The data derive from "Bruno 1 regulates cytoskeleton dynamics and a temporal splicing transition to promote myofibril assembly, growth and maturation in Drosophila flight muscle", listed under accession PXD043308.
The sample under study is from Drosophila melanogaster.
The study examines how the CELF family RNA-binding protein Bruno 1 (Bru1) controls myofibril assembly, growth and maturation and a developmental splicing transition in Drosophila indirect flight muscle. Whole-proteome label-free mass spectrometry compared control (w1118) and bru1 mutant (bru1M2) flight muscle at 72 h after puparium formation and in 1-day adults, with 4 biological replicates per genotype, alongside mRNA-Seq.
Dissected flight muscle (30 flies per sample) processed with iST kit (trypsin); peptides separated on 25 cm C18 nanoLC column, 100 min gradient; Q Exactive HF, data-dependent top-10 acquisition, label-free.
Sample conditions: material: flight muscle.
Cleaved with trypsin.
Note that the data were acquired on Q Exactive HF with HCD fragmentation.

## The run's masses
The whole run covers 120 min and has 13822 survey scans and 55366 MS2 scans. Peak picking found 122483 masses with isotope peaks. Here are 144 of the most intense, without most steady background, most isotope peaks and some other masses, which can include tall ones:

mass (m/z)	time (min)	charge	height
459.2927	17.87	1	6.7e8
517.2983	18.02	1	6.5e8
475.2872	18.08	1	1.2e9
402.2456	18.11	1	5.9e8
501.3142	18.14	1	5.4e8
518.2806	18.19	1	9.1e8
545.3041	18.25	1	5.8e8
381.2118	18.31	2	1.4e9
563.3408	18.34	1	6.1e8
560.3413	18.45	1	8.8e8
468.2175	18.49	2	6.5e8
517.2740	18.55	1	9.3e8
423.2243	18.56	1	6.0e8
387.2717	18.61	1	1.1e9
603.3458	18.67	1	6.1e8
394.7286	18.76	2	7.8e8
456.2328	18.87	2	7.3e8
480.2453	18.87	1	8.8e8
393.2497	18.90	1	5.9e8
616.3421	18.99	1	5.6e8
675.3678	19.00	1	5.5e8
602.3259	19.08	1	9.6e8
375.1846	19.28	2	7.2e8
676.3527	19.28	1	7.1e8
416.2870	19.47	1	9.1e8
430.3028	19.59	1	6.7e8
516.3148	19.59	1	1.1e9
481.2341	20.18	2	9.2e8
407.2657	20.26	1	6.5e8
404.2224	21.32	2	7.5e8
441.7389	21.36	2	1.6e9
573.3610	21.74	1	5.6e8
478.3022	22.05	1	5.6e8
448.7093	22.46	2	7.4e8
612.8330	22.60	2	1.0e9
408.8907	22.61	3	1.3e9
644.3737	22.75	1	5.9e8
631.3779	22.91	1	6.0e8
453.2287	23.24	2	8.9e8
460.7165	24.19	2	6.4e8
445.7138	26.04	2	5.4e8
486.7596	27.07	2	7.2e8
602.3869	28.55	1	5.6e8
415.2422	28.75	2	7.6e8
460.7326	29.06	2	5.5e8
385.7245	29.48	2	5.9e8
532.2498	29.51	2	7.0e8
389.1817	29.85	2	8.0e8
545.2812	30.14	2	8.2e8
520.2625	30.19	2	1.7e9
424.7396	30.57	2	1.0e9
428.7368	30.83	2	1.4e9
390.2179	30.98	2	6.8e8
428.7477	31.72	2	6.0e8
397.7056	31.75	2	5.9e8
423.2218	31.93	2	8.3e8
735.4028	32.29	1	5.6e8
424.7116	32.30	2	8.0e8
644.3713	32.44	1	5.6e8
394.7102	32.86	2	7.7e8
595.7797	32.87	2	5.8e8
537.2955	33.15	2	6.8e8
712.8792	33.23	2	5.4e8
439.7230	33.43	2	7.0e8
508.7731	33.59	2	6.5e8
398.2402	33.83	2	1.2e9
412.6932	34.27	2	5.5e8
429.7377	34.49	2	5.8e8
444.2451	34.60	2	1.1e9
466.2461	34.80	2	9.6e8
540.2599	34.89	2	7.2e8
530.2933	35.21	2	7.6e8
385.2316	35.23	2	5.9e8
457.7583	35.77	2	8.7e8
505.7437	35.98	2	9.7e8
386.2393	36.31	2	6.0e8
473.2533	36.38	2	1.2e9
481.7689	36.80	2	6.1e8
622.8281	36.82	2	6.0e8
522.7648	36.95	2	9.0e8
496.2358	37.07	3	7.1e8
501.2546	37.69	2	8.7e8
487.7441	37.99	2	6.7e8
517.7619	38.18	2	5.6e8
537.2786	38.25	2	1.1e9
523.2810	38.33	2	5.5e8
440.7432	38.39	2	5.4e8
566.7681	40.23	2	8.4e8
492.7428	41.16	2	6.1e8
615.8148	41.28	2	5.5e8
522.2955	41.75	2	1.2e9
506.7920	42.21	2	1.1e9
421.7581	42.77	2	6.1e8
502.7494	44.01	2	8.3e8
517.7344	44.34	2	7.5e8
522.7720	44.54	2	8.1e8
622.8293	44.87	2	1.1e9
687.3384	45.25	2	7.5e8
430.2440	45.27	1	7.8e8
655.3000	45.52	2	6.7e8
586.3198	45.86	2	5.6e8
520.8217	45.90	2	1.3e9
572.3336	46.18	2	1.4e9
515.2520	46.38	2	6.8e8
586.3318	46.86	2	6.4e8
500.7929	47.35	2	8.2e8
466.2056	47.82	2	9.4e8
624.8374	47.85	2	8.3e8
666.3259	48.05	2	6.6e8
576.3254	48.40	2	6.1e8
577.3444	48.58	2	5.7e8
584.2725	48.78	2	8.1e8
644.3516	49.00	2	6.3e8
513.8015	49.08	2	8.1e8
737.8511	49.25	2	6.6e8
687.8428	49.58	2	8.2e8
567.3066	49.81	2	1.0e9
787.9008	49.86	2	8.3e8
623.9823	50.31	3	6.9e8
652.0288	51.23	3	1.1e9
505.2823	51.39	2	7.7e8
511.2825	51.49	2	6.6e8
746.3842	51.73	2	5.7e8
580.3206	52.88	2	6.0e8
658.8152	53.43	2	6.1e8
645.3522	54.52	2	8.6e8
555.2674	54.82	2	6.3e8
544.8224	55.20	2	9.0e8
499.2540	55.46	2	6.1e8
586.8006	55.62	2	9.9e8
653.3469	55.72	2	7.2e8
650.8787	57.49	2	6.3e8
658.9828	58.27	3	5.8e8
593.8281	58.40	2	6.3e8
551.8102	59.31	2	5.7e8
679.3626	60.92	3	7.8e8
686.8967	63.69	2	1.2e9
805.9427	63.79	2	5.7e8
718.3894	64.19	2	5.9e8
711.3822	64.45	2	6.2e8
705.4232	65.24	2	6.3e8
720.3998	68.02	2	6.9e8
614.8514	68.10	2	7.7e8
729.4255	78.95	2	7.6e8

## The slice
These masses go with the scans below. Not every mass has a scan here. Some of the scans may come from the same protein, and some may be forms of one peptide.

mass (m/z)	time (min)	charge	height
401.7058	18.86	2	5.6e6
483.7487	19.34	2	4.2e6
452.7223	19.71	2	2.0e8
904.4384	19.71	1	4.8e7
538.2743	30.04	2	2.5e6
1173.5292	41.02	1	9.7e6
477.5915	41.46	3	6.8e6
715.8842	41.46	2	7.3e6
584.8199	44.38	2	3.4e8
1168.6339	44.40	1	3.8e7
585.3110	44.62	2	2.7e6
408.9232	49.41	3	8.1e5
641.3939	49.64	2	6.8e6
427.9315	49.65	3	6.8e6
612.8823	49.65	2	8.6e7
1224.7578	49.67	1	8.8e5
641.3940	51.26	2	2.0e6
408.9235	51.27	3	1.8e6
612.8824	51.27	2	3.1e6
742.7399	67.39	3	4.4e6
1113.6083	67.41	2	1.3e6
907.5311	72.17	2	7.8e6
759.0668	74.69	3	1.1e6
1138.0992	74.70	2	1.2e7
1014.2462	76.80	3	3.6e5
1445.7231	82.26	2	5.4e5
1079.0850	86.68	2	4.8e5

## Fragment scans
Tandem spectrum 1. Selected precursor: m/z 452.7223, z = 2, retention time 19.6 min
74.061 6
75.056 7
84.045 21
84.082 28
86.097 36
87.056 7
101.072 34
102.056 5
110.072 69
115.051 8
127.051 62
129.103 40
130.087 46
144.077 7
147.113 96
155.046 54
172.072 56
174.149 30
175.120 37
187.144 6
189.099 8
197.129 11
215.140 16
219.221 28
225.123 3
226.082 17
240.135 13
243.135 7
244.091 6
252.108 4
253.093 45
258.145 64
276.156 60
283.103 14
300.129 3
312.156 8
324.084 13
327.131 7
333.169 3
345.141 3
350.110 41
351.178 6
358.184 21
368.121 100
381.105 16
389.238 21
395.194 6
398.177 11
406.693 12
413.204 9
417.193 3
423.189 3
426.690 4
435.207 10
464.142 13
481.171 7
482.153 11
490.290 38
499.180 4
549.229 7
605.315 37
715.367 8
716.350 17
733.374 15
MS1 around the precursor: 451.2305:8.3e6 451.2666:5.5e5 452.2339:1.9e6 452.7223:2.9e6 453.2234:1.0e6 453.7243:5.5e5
What each peak is:
mz,ion
147.113,y1
276.156,y2
389.238,y3
490.290,y4
605.315,y5
733.374,y6
172.072,b2
300.129,b3
129.103,y1-H2O
130.087,y1-NH3
258.145,y2-H2O
715.367,y6-H2O
716.350,y6-NH3
358.184,y6-H2O++
155.046,b2-NH3
283.103,b3-NH3
499.180,b5-NH3
144.077,a2
187.144,internal TI-CO
197.129,internal TI-H2O
215.140,internal TI
225.123,internal IE-H2O
243.135,internal IE
244.091,internal QD
327.131,internal QDT-H2O
345.141,internal QDT
74.061,immonium T
84.045,immonium E-H2O
84.082,immonium K-NH3
86.097,immonium L/I
87.056,immonium N
101.072,immonium Q
102.056,immonium E
Candidate sequences:
  GNQDTIEK	0.99

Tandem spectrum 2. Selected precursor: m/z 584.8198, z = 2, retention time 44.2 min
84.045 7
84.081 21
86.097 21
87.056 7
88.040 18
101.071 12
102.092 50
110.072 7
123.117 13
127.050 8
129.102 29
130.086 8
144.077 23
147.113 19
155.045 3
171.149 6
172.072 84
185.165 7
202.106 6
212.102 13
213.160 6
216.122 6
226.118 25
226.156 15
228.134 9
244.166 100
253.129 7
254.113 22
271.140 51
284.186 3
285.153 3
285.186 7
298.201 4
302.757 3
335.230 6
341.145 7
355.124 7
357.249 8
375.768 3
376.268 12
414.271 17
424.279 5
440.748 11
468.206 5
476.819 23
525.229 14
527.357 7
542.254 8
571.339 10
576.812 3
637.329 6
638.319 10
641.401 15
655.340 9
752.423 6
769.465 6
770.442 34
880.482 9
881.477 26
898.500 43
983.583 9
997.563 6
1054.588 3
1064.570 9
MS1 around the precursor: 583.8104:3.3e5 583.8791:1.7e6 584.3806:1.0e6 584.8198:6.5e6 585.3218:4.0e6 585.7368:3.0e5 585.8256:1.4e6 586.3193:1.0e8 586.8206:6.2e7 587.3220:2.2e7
What each peak is:
mz,ion
147.113,y1
244.166,y2
357.249,y3
414.271,y4
527.357,y5
641.401,y6
770.442,y7
898.500,y8
997.563,y9
1054.588,y10
172.072,b2
271.140,b3
129.102,y1-H2O
130.086,y1-NH3
226.156,y2-H2O
880.482,y8-H2O
881.477,y8-NH3
440.748,y8-H2O++
155.045,b2-NH3
253.129,b3-H2O
254.113,b3-NH3
87.056,a1
144.077,a2
228.134,internal VQ
285.153,internal GVQ
84.045,immonium E-H2O
84.081,immonium K-NH3
86.097,immonium L/I
101.071,immonium Q
Candidate sequences:
  NGVQENLGLPK	0.99

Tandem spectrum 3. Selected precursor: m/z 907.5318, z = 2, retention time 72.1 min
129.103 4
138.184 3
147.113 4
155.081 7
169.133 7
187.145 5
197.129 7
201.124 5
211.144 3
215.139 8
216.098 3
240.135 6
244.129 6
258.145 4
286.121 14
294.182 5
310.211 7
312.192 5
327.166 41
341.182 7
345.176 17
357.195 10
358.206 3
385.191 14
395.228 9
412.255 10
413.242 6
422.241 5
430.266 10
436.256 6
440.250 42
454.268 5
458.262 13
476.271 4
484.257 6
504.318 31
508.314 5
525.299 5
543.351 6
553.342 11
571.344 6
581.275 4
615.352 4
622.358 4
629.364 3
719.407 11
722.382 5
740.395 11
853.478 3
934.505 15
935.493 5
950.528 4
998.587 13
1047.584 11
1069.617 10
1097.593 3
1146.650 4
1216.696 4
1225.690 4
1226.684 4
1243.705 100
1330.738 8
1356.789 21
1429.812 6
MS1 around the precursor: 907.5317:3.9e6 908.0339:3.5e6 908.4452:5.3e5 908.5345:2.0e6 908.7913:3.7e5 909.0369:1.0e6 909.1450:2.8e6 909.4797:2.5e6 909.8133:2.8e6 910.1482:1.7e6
What each peak is:
mz,ion
147.113,y1
294.182,y2
504.318,y4
719.407,y6
934.505,y8
1047.584,y9
1146.650,y10
1243.705,y11
622.358,y11++
1356.789,y12
244.129,b3
345.176,b4
458.262,b5
571.344,b6
129.103,y1-H2O
615.352,y5-NH3
1225.690,y11-H2O
1226.684,y11-NH3
327.166,b4-H2O
440.250,b5-H2O
430.266,a5
543.351,a6
169.133,internal PV-CO
187.145,internal TI-CO
197.129,internal PV
201.124,internal VT
211.144,internal LP
215.139,internal TI
216.098,internal SQ
240.135,internal GVT-H2O
258.145,internal GVT
310.211,internal LPV
525.299,internal PVLSQ
Candidate sequences:
  SGVTILPVLSQSQPLFK	0.99

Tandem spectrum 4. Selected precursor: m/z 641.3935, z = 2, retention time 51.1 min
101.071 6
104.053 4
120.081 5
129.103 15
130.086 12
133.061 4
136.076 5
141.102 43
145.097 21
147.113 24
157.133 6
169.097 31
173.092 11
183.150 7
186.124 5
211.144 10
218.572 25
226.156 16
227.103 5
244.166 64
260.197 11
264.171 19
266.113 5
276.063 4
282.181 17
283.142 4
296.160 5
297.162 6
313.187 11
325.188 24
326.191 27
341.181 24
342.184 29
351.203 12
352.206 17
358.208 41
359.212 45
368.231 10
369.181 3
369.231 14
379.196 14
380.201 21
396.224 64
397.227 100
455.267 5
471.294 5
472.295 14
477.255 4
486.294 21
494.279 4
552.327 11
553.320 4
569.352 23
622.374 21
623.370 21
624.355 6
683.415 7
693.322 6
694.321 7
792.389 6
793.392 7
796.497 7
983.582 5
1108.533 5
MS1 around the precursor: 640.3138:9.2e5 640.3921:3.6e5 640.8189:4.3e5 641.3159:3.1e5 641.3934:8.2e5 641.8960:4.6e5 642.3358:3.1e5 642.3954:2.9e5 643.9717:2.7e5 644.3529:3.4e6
What each peak is:
mz,ion
147.113,y1
260.197,y2
486.294,y4
983.582,y9
683.415,b6
796.497,b7
129.103,y1-H2O
130.086,y1-NH3
282.181,b2-NH3
Candidate sequences:
  K[Carbamidomethyl]LLEAAIPELK	0.40
  something unlisted	0.60

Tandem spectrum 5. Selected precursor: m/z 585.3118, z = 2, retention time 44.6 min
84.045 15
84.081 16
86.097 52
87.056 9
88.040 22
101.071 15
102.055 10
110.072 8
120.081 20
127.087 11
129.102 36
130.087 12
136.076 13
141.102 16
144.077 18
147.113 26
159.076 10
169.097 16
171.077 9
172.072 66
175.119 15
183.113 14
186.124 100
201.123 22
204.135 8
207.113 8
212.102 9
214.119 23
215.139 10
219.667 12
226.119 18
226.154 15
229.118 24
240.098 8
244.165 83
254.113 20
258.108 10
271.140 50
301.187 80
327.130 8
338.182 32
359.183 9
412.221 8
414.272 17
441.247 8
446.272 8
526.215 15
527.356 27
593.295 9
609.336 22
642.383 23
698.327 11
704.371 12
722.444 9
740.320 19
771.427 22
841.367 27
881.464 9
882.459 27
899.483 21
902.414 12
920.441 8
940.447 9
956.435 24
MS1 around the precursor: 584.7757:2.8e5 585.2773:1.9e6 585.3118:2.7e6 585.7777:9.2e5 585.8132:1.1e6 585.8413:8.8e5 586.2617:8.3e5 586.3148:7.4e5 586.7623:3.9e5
Compared with scan 2, the neutral mass is about 0.98 Da heavier. The peaks in common include scan 2's b2, b3, y1, y2, y4 and y5. Moved by the same mass: that scan's y6 to 642.383, y7 to 771.427, y8 to 899.483.
What each peak is:
mz,ion
147.113,y1
244.165,y2
414.272,y4
527.356,y5
642.383,y6
771.427,y7
899.483,y8
172.072,b2
271.140,b3
129.102,y1-H2O
130.087,y1-NH3
226.154,y2-H2O
881.464,y8-H2O
882.459,y8-NH3
254.113,b3-NH3
87.056,a1
144.077,a2
84.045,immonium E-H2O
84.081,immonium K-NH3
86.097,immonium L/I
101.071,immonium Q
102.055,immonium E
Candidate sequences:
  NGVQEN[Deamidated]LGLPK	0.99

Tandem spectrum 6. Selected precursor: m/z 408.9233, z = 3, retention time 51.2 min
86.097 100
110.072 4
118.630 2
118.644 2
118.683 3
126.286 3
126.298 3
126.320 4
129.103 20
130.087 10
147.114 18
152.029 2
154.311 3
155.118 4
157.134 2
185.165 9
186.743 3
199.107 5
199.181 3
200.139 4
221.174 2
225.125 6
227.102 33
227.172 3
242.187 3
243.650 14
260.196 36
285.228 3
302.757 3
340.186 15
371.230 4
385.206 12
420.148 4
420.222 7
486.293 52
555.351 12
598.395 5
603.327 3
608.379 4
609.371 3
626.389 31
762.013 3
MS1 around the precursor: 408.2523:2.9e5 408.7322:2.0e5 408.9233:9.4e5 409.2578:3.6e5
What each peak is:
mz,ion
147.114,y1
260.196,y2
486.293,y4
243.650,y4++
371.230,y7++
242.187,b2
555.351,b5
626.389,b6
129.103,y1-H2O
130.087,y1-NH3
608.379,b6-H2O
598.395,a6
199.107,internal PE-CO
227.102,internal PE
340.186,internal IPE
385.206,internal LEAA
86.097,immonium L/I
Candidate sequences:
  KLLEAAIPELK	0.99

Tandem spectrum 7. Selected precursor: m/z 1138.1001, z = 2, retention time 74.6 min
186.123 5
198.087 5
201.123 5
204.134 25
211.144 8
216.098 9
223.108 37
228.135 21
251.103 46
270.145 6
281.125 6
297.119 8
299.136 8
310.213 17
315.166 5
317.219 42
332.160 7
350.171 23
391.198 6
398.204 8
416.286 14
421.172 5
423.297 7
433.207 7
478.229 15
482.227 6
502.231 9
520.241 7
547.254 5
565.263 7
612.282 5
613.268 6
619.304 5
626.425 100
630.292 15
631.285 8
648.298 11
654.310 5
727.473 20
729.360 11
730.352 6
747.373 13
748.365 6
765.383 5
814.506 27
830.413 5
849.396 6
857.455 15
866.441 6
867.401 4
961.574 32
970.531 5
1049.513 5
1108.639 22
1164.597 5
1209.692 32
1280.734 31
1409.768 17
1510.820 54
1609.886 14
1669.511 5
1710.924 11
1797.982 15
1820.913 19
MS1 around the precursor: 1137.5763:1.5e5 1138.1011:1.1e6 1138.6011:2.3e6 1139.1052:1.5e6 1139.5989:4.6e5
What each peak is:
mz,ion
204.134,y2
317.219,y3
416.286,y4
626.425,y6
727.473,y7
814.506,y8
961.574,y9
1108.639,y10
1209.692,y11
1280.734,y12
1409.768,y13
1510.820,y14
1609.886,y15
1710.924,y16
1797.982,y17
251.103,b2
350.171,b3
478.229,b4
565.263,b5
765.383,b7
186.123,y2-H2O
332.160,b3-H2O
547.254,b5-H2O
648.298,b6-H2O
747.373,b7-H2O
849.396,b8-NH3
223.108,a2
198.087,internal QS-H2O
201.123,internal TV
211.144,internal PL
216.098,internal QS
228.135,internal VQ
310.213,internal PLV
315.166,internal VQS
391.198,internal YVQ
423.297,internal PLVL
433.207,internal FSTP
Candidate sequences:
  SYVQSTVTEATFFSTPLVLGK	0.99

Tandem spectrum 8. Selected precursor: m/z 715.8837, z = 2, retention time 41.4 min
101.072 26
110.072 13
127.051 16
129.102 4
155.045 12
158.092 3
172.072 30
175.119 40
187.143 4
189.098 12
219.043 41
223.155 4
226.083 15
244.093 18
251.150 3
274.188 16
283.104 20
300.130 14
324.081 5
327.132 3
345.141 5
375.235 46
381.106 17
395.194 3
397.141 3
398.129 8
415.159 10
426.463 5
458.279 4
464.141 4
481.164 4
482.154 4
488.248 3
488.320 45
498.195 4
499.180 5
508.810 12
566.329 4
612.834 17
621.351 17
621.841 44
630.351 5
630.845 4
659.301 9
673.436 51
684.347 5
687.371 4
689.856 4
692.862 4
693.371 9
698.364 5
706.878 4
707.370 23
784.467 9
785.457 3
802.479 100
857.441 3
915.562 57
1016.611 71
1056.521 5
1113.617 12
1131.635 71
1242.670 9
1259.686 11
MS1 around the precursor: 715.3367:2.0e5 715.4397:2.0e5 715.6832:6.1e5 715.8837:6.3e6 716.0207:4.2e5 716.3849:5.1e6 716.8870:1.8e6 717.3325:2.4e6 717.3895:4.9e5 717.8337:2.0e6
Compared with scan 1, this peptide measures about 526.32 Da heavier. Shared peaks include scan 1's b2 and b3. Shifted by that mass: scan 1's y1 to 673.436 (y5 here), y2 to 802.479 (y6 here), y3 to 915.562 (y7 here), y4 to 1016.611 (y8 here), y5 to 1131.635 (y9 here).
What each peak is:
mz,ion
175.119,y1
274.188,y2
375.235,y3
488.320,y4
673.436,y5
802.479,y6
915.562,y7
1016.611,y8
508.810,y8++
1131.635,y9
566.329,y9++
1259.686,y10
630.351,y10++
687.371,y11++
172.072,b2
300.130,b3
415.159,b4
158.092,y1-NH3
784.467,y6-H2O
785.457,y6-NH3
1113.617,y9-H2O
1242.670,y10-NH3
621.351,y10-H2O++
621.841,y10-NH3++
155.045,b2-NH3
283.104,b3-NH3
398.129,b4-NH3
498.195,b5-H2O
499.180,b5-NH3
706.878,p-H2O++
707.370,p-NH3++
244.093,internal QD
327.132,internal QDT-H2O
345.141,internal QDT
101.072,immonium Q
Candidate sequences:
  GNQDTIEK[Carbamidomethyl]LTVR	0.75
  something unlisted	0.25

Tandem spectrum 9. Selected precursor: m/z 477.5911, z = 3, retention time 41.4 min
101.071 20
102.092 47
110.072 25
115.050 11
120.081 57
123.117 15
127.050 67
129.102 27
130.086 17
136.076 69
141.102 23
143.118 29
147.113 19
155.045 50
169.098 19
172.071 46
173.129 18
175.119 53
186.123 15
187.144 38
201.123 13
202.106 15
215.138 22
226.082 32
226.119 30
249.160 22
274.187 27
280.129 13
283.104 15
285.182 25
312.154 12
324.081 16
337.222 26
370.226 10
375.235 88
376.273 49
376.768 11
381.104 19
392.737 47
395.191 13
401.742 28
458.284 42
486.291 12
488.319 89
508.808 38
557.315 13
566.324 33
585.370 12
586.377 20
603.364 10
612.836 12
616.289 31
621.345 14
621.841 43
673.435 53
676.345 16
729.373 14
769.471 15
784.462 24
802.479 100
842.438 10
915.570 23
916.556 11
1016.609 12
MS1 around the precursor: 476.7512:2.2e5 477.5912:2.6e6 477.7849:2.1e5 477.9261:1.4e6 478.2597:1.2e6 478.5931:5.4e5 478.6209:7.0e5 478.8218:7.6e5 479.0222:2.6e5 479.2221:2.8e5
Relative to scan 1, the neutral mass is about 526.32 Da heavier. The peaks in common include that scan's b2. Shifted by that mass: that scan's y1 to 673.435 (y5 here), y2 to 802.479 (y6 here), y3 to 915.570 (y7 here), y4 to 1016.609 (y8 here).
What each peak is:
mz,ion
175.119,y1
274.187,y2
375.235,y3
488.319,y4
673.435,y5
337.222,y5++
802.479,y6
401.742,y6++
915.570,y7
458.284,y7++
1016.609,y8
508.808,y8++
566.324,y9++
172.071,b2
784.462,y6-H2O
392.737,y6-H2O++
557.315,y9-H2O++
621.345,y10-H2O++
621.841,y10-NH3++
155.045,b2-NH3
283.104,b3-NH3
173.129,internal TV-CO
187.144,internal TI-CO
201.123,internal TV
215.138,internal TI
101.071,immonium Q
Candidate sequences:
  GNQDTIEK[Carbamidomethyl]LTVR	0.90

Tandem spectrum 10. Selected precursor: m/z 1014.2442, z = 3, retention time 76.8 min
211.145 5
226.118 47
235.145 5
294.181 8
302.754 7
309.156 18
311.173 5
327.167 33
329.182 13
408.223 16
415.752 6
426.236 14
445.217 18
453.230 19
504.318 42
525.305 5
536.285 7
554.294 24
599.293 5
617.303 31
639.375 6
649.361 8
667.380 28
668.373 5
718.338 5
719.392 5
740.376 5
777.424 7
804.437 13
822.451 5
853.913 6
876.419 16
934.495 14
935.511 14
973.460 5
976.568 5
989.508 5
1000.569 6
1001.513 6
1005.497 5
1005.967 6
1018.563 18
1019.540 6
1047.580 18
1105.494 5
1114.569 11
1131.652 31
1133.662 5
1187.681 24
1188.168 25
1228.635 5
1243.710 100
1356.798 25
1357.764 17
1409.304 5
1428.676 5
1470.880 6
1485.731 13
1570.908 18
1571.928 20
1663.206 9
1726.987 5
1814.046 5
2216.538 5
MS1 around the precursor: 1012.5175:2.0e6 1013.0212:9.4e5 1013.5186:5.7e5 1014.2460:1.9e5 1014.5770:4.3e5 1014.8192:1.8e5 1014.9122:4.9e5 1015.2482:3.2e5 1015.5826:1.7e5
Against scan 3, the neutral mass is about 1226.66 Da heavier. Recurring here: scan 3's y2, y4, y8, y9, y11 and y12.
What each peak is:
mz,ion
294.181,y2
504.318,y4
934.495,y8
1047.580,y9
1243.710,y11
1356.798,y12
1570.908,y14
1726.987,y16
1814.046,y17
1187.681,y23++
1357.764,y26++
226.118,b2
327.167,b3
426.236,b4
554.294,b5
667.380,b6
976.568,b9
309.156,b3-H2O
408.223,b4-H2O
536.285,b5-H2O
649.361,b6-H2O
777.424,b16-H2O++
211.145,internal IP
311.173,internal QTV-H2O
329.182,internal QTV
525.305,internal PVLSQ
Candidate sequences:
  PQTVQIPVIGGHSGVTILPVLSQSQPLFK	0.99

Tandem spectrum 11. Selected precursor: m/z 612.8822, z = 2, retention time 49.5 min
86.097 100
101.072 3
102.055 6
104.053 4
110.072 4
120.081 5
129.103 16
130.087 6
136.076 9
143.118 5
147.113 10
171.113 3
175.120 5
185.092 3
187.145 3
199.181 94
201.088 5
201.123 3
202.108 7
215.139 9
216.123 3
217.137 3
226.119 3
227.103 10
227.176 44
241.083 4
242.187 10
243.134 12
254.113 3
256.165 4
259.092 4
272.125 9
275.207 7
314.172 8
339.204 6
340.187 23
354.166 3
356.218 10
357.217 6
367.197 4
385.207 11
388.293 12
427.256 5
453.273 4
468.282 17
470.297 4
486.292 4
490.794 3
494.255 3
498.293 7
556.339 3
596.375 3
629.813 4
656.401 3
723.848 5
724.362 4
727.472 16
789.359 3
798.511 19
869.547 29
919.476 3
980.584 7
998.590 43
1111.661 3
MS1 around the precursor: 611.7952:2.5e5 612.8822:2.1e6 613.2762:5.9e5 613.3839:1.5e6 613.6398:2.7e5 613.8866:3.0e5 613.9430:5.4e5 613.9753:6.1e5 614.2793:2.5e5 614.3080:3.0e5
What each peak is:
mz,ion
147.113,y1
275.207,y2
388.293,y3
727.472,y6
798.511,y7
869.547,y8
998.590,y9
556.339,y10++
227.176,b2
356.218,b3
427.256,b4
498.293,b5
129.103,y1-H2O
130.087,y1-NH3
596.375,y5-H2O
980.584,y9-H2O
490.794,y9-H2O++
199.181,a2
470.297,a5
201.088,internal EA
215.139,internal LE-CO
227.103,internal PE
242.187,internal LK
243.134,internal LE
254.113,internal EAA-H2O
256.165,internal AAI
272.125,internal EAA
314.172,internal LEA
340.187,internal IPE
385.207,internal LEAA
453.273,internal IPEL
468.282,internal PELK
86.097,immonium L/I
102.055,immonium E
Candidate sequences:
  LLEAAIPELKK	0.99

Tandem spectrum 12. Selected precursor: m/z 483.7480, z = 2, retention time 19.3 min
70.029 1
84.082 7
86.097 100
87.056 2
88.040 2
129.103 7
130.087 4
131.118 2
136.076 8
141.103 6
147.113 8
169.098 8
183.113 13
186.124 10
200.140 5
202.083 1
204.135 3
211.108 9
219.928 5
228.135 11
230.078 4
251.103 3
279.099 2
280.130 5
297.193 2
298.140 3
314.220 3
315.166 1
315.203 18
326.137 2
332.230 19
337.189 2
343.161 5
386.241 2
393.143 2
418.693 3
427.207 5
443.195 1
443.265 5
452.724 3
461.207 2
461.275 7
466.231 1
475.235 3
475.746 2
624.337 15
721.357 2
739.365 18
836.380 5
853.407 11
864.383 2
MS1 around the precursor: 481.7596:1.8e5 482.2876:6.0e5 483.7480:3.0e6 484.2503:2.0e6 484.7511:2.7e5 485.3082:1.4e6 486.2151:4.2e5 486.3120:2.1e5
What each peak is:
mz,ion
147.113,y1
332.230,y2
461.275,y3
624.337,y4
739.365,y5
853.407,y6
427.207,y6++
228.135,b2
343.161,b3
129.103,y1-H2O
130.087,y1-NH3
314.220,y2-H2O
315.203,y2-NH3
443.265,y3-H2O
721.357,y5-H2O
836.380,y6-NH3
418.693,y6-NH3++
211.108,b2-NH3
326.137,b3-NH3
200.140,a2
315.166,a3
475.235,p-NH3++
202.083,internal ND-CO
230.078,internal ND
251.103,internal DY-CO
279.099,internal DY
393.143,internal NDY
84.082,immonium K-NH3
86.097,immonium L/I
87.056,immonium N
88.040,immonium D
136.076,immonium Y
Candidate sequences:
  LNDYEK[Carbamidomethyl]K	0.75
  something unlisted	0.25

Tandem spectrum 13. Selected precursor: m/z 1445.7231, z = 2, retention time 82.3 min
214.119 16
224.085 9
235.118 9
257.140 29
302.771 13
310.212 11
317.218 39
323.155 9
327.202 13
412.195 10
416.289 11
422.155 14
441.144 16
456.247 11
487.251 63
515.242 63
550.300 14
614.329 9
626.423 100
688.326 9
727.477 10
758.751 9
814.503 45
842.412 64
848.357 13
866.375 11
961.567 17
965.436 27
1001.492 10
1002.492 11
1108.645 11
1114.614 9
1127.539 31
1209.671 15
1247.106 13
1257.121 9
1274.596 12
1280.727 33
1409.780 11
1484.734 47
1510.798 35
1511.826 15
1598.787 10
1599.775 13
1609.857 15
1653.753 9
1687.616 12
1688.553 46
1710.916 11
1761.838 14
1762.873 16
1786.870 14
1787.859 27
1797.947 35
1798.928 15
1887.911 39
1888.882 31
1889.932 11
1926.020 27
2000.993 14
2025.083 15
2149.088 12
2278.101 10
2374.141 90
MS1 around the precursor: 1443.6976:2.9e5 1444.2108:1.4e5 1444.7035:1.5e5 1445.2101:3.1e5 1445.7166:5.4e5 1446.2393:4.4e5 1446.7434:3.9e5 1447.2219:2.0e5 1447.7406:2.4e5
Relative to scan 7, the neutral mass is about 615.25 Da heavier. Recurring here: scan 7's y10, y11, y12, y13, y14, y15, y16 and y17. Moved by the same mass: that scan's b3 to 965.436 (b8 here).
What each peak is:
mz,ion
317.218,y3
416.289,y4
626.423,y6
727.477,y7
814.503,y8
961.567,y9
1108.645,y10
1209.671,y11
1280.727,y12
1409.780,y13
1510.798,y14
1609.857,y15
1710.916,y16
1797.947,y17
1926.020,y18
2025.083,y19
214.119,b2
327.202,b3
456.247,b4
866.375,b7
965.436,b8
848.357,b7-H2O
310.212,internal PLV
Candidate sequences:
  NVIEC[Carbamidomethyl]SYVQSTVTEATFFSTPLVLGK	0.90

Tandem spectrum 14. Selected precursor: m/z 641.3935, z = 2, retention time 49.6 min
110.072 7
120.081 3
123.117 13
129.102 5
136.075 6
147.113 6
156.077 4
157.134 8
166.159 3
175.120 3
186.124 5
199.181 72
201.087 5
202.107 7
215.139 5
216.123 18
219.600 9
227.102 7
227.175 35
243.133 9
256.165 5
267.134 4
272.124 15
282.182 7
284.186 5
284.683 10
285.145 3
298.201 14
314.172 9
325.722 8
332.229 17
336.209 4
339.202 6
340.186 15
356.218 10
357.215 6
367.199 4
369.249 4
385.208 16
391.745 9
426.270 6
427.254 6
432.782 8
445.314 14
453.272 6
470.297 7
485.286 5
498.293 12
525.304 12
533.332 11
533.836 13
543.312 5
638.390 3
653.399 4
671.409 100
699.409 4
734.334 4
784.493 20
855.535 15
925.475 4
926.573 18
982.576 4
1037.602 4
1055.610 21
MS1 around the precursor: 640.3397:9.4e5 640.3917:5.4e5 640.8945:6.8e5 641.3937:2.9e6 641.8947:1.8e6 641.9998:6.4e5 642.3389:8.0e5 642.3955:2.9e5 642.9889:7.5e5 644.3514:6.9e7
Relative to scan 11, the neutral mass is about 57.02 Da heavier. Recurring here: that scan's b2, b3, b4, b5 and y1. Shifted by that mass: scan 11's y2 to 332.229, y3 to 445.314, y6 to 784.493, y7 to 855.535, y8 to 926.573.
What each peak is:
mz,ion
147.113,y1
332.229,y2
445.314,y3
671.409,y5
336.209,y5++
784.493,y6
855.535,y7
926.573,y8
1055.610,y9
227.175,b2
356.218,b3
427.254,b4
498.293,b5
129.102,y1-H2O
653.399,y5-H2O
1037.602,y9-H2O
199.181,a2
470.297,a5
201.087,internal EA
215.139,internal LE-CO
227.102,internal PE
243.133,internal LE
256.165,internal AAI
272.124,internal EAA
282.182,internal AIP
314.172,internal LEA
340.186,internal IPE
385.208,internal LEAA
453.272,internal IPEL
525.304,internal PELK[Carbamidomethyl]
Candidate sequences:
  LLEAAIPELK[Carbamidomethyl]K	0.90

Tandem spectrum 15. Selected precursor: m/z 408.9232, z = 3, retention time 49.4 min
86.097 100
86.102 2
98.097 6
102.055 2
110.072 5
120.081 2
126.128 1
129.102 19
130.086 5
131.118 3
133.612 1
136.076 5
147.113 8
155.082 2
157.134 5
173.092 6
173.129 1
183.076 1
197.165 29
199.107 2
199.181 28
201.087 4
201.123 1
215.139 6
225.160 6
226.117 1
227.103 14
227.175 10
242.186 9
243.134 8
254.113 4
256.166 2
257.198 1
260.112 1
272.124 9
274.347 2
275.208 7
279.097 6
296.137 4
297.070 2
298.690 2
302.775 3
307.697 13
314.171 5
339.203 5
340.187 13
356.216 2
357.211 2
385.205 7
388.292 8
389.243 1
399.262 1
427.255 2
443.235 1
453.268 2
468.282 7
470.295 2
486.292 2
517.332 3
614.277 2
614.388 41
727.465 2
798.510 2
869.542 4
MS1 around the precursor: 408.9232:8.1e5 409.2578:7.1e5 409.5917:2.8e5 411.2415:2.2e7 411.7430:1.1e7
The same neutral mass as scan 11, in a different charge state and at about the same time. Shared peaks include scan 11's b3, b4, y1, y2, y3, y6, y7 and y8.
What each peak is:
mz,ion
147.113,y1
275.208,y2
388.292,y3
517.332,y4
614.388,y5
307.697,y5++
727.465,y6
798.510,y7
869.542,y8
227.175,b2
356.216,b3
427.255,b4
129.102,y1-H2O
130.086,y1-NH3
257.198,y2-H2O
298.690,y5-H2O++
199.181,a2
399.262,a4
173.092,internal EA-CO
183.076,internal EA-H2O
199.107,internal PE-CO
201.087,internal EA
215.139,internal LE-CO
227.103,internal PE
242.186,internal LK
243.134,internal LE
254.113,internal EAA-H2O
256.166,internal AAI
272.124,internal EAA
314.171,internal LEA
340.187,internal IPE
385.205,internal LEAA
453.268,internal IPEL
468.282,internal PELK
86.097,immonium L/I
102.055,immonium E
Candidate sequences:
  LLEAAIPELKK	0.99

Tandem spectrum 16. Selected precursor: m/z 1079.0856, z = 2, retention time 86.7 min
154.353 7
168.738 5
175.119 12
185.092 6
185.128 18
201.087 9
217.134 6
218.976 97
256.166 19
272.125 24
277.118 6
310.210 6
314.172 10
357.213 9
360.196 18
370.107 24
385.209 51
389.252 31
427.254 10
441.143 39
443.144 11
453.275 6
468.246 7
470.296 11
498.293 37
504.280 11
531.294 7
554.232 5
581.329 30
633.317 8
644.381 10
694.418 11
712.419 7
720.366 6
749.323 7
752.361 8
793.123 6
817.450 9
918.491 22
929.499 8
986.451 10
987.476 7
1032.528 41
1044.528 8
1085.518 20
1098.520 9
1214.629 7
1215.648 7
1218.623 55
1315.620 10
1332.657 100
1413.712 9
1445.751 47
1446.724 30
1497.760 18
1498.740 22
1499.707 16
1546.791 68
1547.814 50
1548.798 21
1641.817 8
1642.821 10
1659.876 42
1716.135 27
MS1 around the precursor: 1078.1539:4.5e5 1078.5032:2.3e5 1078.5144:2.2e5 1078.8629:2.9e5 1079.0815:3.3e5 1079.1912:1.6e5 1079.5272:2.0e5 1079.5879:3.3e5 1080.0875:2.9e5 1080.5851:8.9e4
What each peak is:
mz,ion
175.119,y1
389.252,y3
504.280,y4
633.317,y5
817.450,y7
918.491,y8
1032.528,y9
1218.623,y10
1332.657,y11
1445.751,y12
1546.791,y13
1659.876,y14
185.128,b2
256.166,b3
385.209,b4
498.293,b5
712.419,b7
1315.620,y11-NH3
1642.821,y14-NH3
694.418,b7-H2O
357.213,a4
470.296,a5
201.087,internal AE
272.125,internal AAE
314.172,internal AEI
427.254,internal AEIL
Candidate sequences:
  LAAEILTLNWNTALEDLTR	0.99

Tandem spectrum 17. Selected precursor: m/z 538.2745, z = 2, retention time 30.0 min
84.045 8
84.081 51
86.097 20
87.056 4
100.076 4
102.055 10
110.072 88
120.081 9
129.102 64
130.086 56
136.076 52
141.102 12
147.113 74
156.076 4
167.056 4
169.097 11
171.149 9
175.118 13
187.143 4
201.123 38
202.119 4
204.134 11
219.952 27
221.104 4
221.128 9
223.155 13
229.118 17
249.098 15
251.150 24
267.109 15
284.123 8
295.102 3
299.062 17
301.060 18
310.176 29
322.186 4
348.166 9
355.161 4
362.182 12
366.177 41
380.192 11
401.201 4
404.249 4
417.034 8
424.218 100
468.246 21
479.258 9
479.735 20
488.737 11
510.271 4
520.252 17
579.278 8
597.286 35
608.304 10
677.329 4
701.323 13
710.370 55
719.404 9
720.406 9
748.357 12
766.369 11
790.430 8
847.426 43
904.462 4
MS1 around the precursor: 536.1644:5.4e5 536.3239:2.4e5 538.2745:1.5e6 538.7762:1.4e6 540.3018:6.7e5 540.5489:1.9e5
What each peak is:
mz,ion
147.113,y1
310.176,y2
468.246,y4
597.286,y5
710.370,y6
847.426,y7
424.218,y7++
488.737,y8++
229.118,b2
366.177,b3
479.258,b4
608.304,b5
348.166,b6++
766.369,b7
129.102,y1-H2O
130.086,y1-NH3
579.278,y5-H2O
479.735,y8-H2O++
677.329,b6-H2O
748.357,b7-H2O
201.123,a2
223.155,internal HL-CO
249.098,internal EH-H2O
251.150,internal HL
267.109,internal EH
362.182,internal EHL-H2O
380.192,internal EHL
401.201,internal LESA
84.045,immonium E-H2O
84.081,immonium K-NH3
86.097,immonium L/I
102.055,immonium E
110.072,immonium H
136.076,immonium Y
Candidate sequences:
  VEHLESAYK	0.99

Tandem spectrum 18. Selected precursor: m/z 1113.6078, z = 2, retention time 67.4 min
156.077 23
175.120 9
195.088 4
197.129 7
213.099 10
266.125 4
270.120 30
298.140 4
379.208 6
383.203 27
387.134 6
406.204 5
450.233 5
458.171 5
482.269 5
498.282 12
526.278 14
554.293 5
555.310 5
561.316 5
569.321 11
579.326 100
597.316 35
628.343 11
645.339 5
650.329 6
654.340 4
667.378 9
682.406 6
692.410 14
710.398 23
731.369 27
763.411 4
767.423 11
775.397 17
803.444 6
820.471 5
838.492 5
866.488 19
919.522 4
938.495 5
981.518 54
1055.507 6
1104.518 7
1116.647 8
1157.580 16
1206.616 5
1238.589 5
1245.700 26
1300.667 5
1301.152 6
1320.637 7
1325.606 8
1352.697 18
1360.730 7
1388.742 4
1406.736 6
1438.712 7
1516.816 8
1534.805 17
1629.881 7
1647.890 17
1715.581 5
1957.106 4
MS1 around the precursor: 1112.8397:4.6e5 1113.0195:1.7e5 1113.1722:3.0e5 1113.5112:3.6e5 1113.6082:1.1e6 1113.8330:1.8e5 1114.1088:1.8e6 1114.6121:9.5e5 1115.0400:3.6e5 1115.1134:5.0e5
What each peak is:
mz,ion
156.077,y1
213.099,y2
270.120,y3
383.203,y4
482.269,y5
579.326,y6
692.410,y7
820.471,y8
1245.700,y12
1360.730,y13
1516.816,y15
1629.881,y16
526.278,b5
597.316,b6
710.398,b7
767.423,b8
866.488,b9
981.518,b10
1206.616,b12
654.340,b13++
1406.736,b14
1534.805,b15
1647.890,b16
1957.106,b19
195.088,y2-H2O
803.444,y8-NH3
645.339,b13-H2O++
1388.742,b14-H2O
498.282,a5
569.321,a6
682.406,a7
838.492,a9
197.129,internal PV
266.125,internal GHA
379.208,internal IGHA
554.293,internal PQTVQ
667.378,internal PQTVQI
Candidate sequences:
  AFIGHALGVDPQTVQIPVIGGH	0.99

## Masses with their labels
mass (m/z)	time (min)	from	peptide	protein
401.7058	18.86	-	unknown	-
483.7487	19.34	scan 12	LNDYEK[Carbamidomethyl]K (uncertain)	Mdh2, if the peptide is right
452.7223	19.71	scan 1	GNQDTIEK	Mdh2
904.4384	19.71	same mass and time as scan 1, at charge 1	GNQDTIEK	Mdh2
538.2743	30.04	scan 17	VEHLESAYK	eIF3e
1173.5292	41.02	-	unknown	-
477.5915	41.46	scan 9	GNQDTIEK[Carbamidomethyl]LTVR	Mdh2
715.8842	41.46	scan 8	GNQDTIEK[Carbamidomethyl]LTVR (uncertain)	Mdh2, if the peptide is right
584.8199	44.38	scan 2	NGVQENLGLPK	Mdh2
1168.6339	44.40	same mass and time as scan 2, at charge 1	NGVQENLGLPK	Mdh2
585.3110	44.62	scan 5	NGVQEN[Deamidated]LGLPK	Mdh2
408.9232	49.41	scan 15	LLEAAIPELKK	Mdh2
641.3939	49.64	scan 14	LLEAAIPELK[Carbamidomethyl]K	Mdh2
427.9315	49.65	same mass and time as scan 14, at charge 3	LLEAAIPELK[Carbamidomethyl]K	Mdh2
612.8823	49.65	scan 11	LLEAAIPELKK	Mdh2
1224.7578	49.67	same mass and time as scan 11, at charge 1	LLEAAIPELKK	Mdh2
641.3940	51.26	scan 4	K[Carbamidomethyl]LLEAAIPELK (only a guess)	Mdh2, if the peptide is right
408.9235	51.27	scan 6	KLLEAAIPELK	Mdh2
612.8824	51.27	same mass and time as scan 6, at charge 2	KLLEAAIPELK	Mdh2
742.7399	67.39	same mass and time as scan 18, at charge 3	AFIGHALGVDPQTVQIPVIGGH	Mdh2
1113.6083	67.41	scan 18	AFIGHALGVDPQTVQIPVIGGH	Mdh2
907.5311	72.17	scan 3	SGVTILPVLSQSQPLFK	Mdh2
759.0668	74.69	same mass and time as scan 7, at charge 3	SYVQSTVTEATFFSTPLVLGK	Mdh2
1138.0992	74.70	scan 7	SYVQSTVTEATFFSTPLVLGK	Mdh2
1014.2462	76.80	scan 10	PQTVQIPVIGGHSGVTILPVLSQSQPLFK	Mdh2
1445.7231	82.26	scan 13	NVIEC[Carbamidomethyl]SYVQSTVTEATFFSTPLVLGK	Mdh2
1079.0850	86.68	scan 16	LAAEILTLNWNTALEDLTR	eIF3e

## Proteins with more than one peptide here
- Scans 1, 2, 3, 5, 6, 7, 9, 10, 11, 13, 14, 15 and 18: 10 peptides of Malate dehydrogenase, mitochondrial (Mdh2, Q9VEB1). These scans cover residues 179-229, 271-307 and 314-325 of its 336 residues. Scans 4, 8 and 12 may belong here too.
- Scans 16 and 17: 2 peptides of Eukaryotic translation initiation factor 3 subunit E (eIF3e, O77410). These scans cover residues 123-131 and 171-189 of its 435 residues.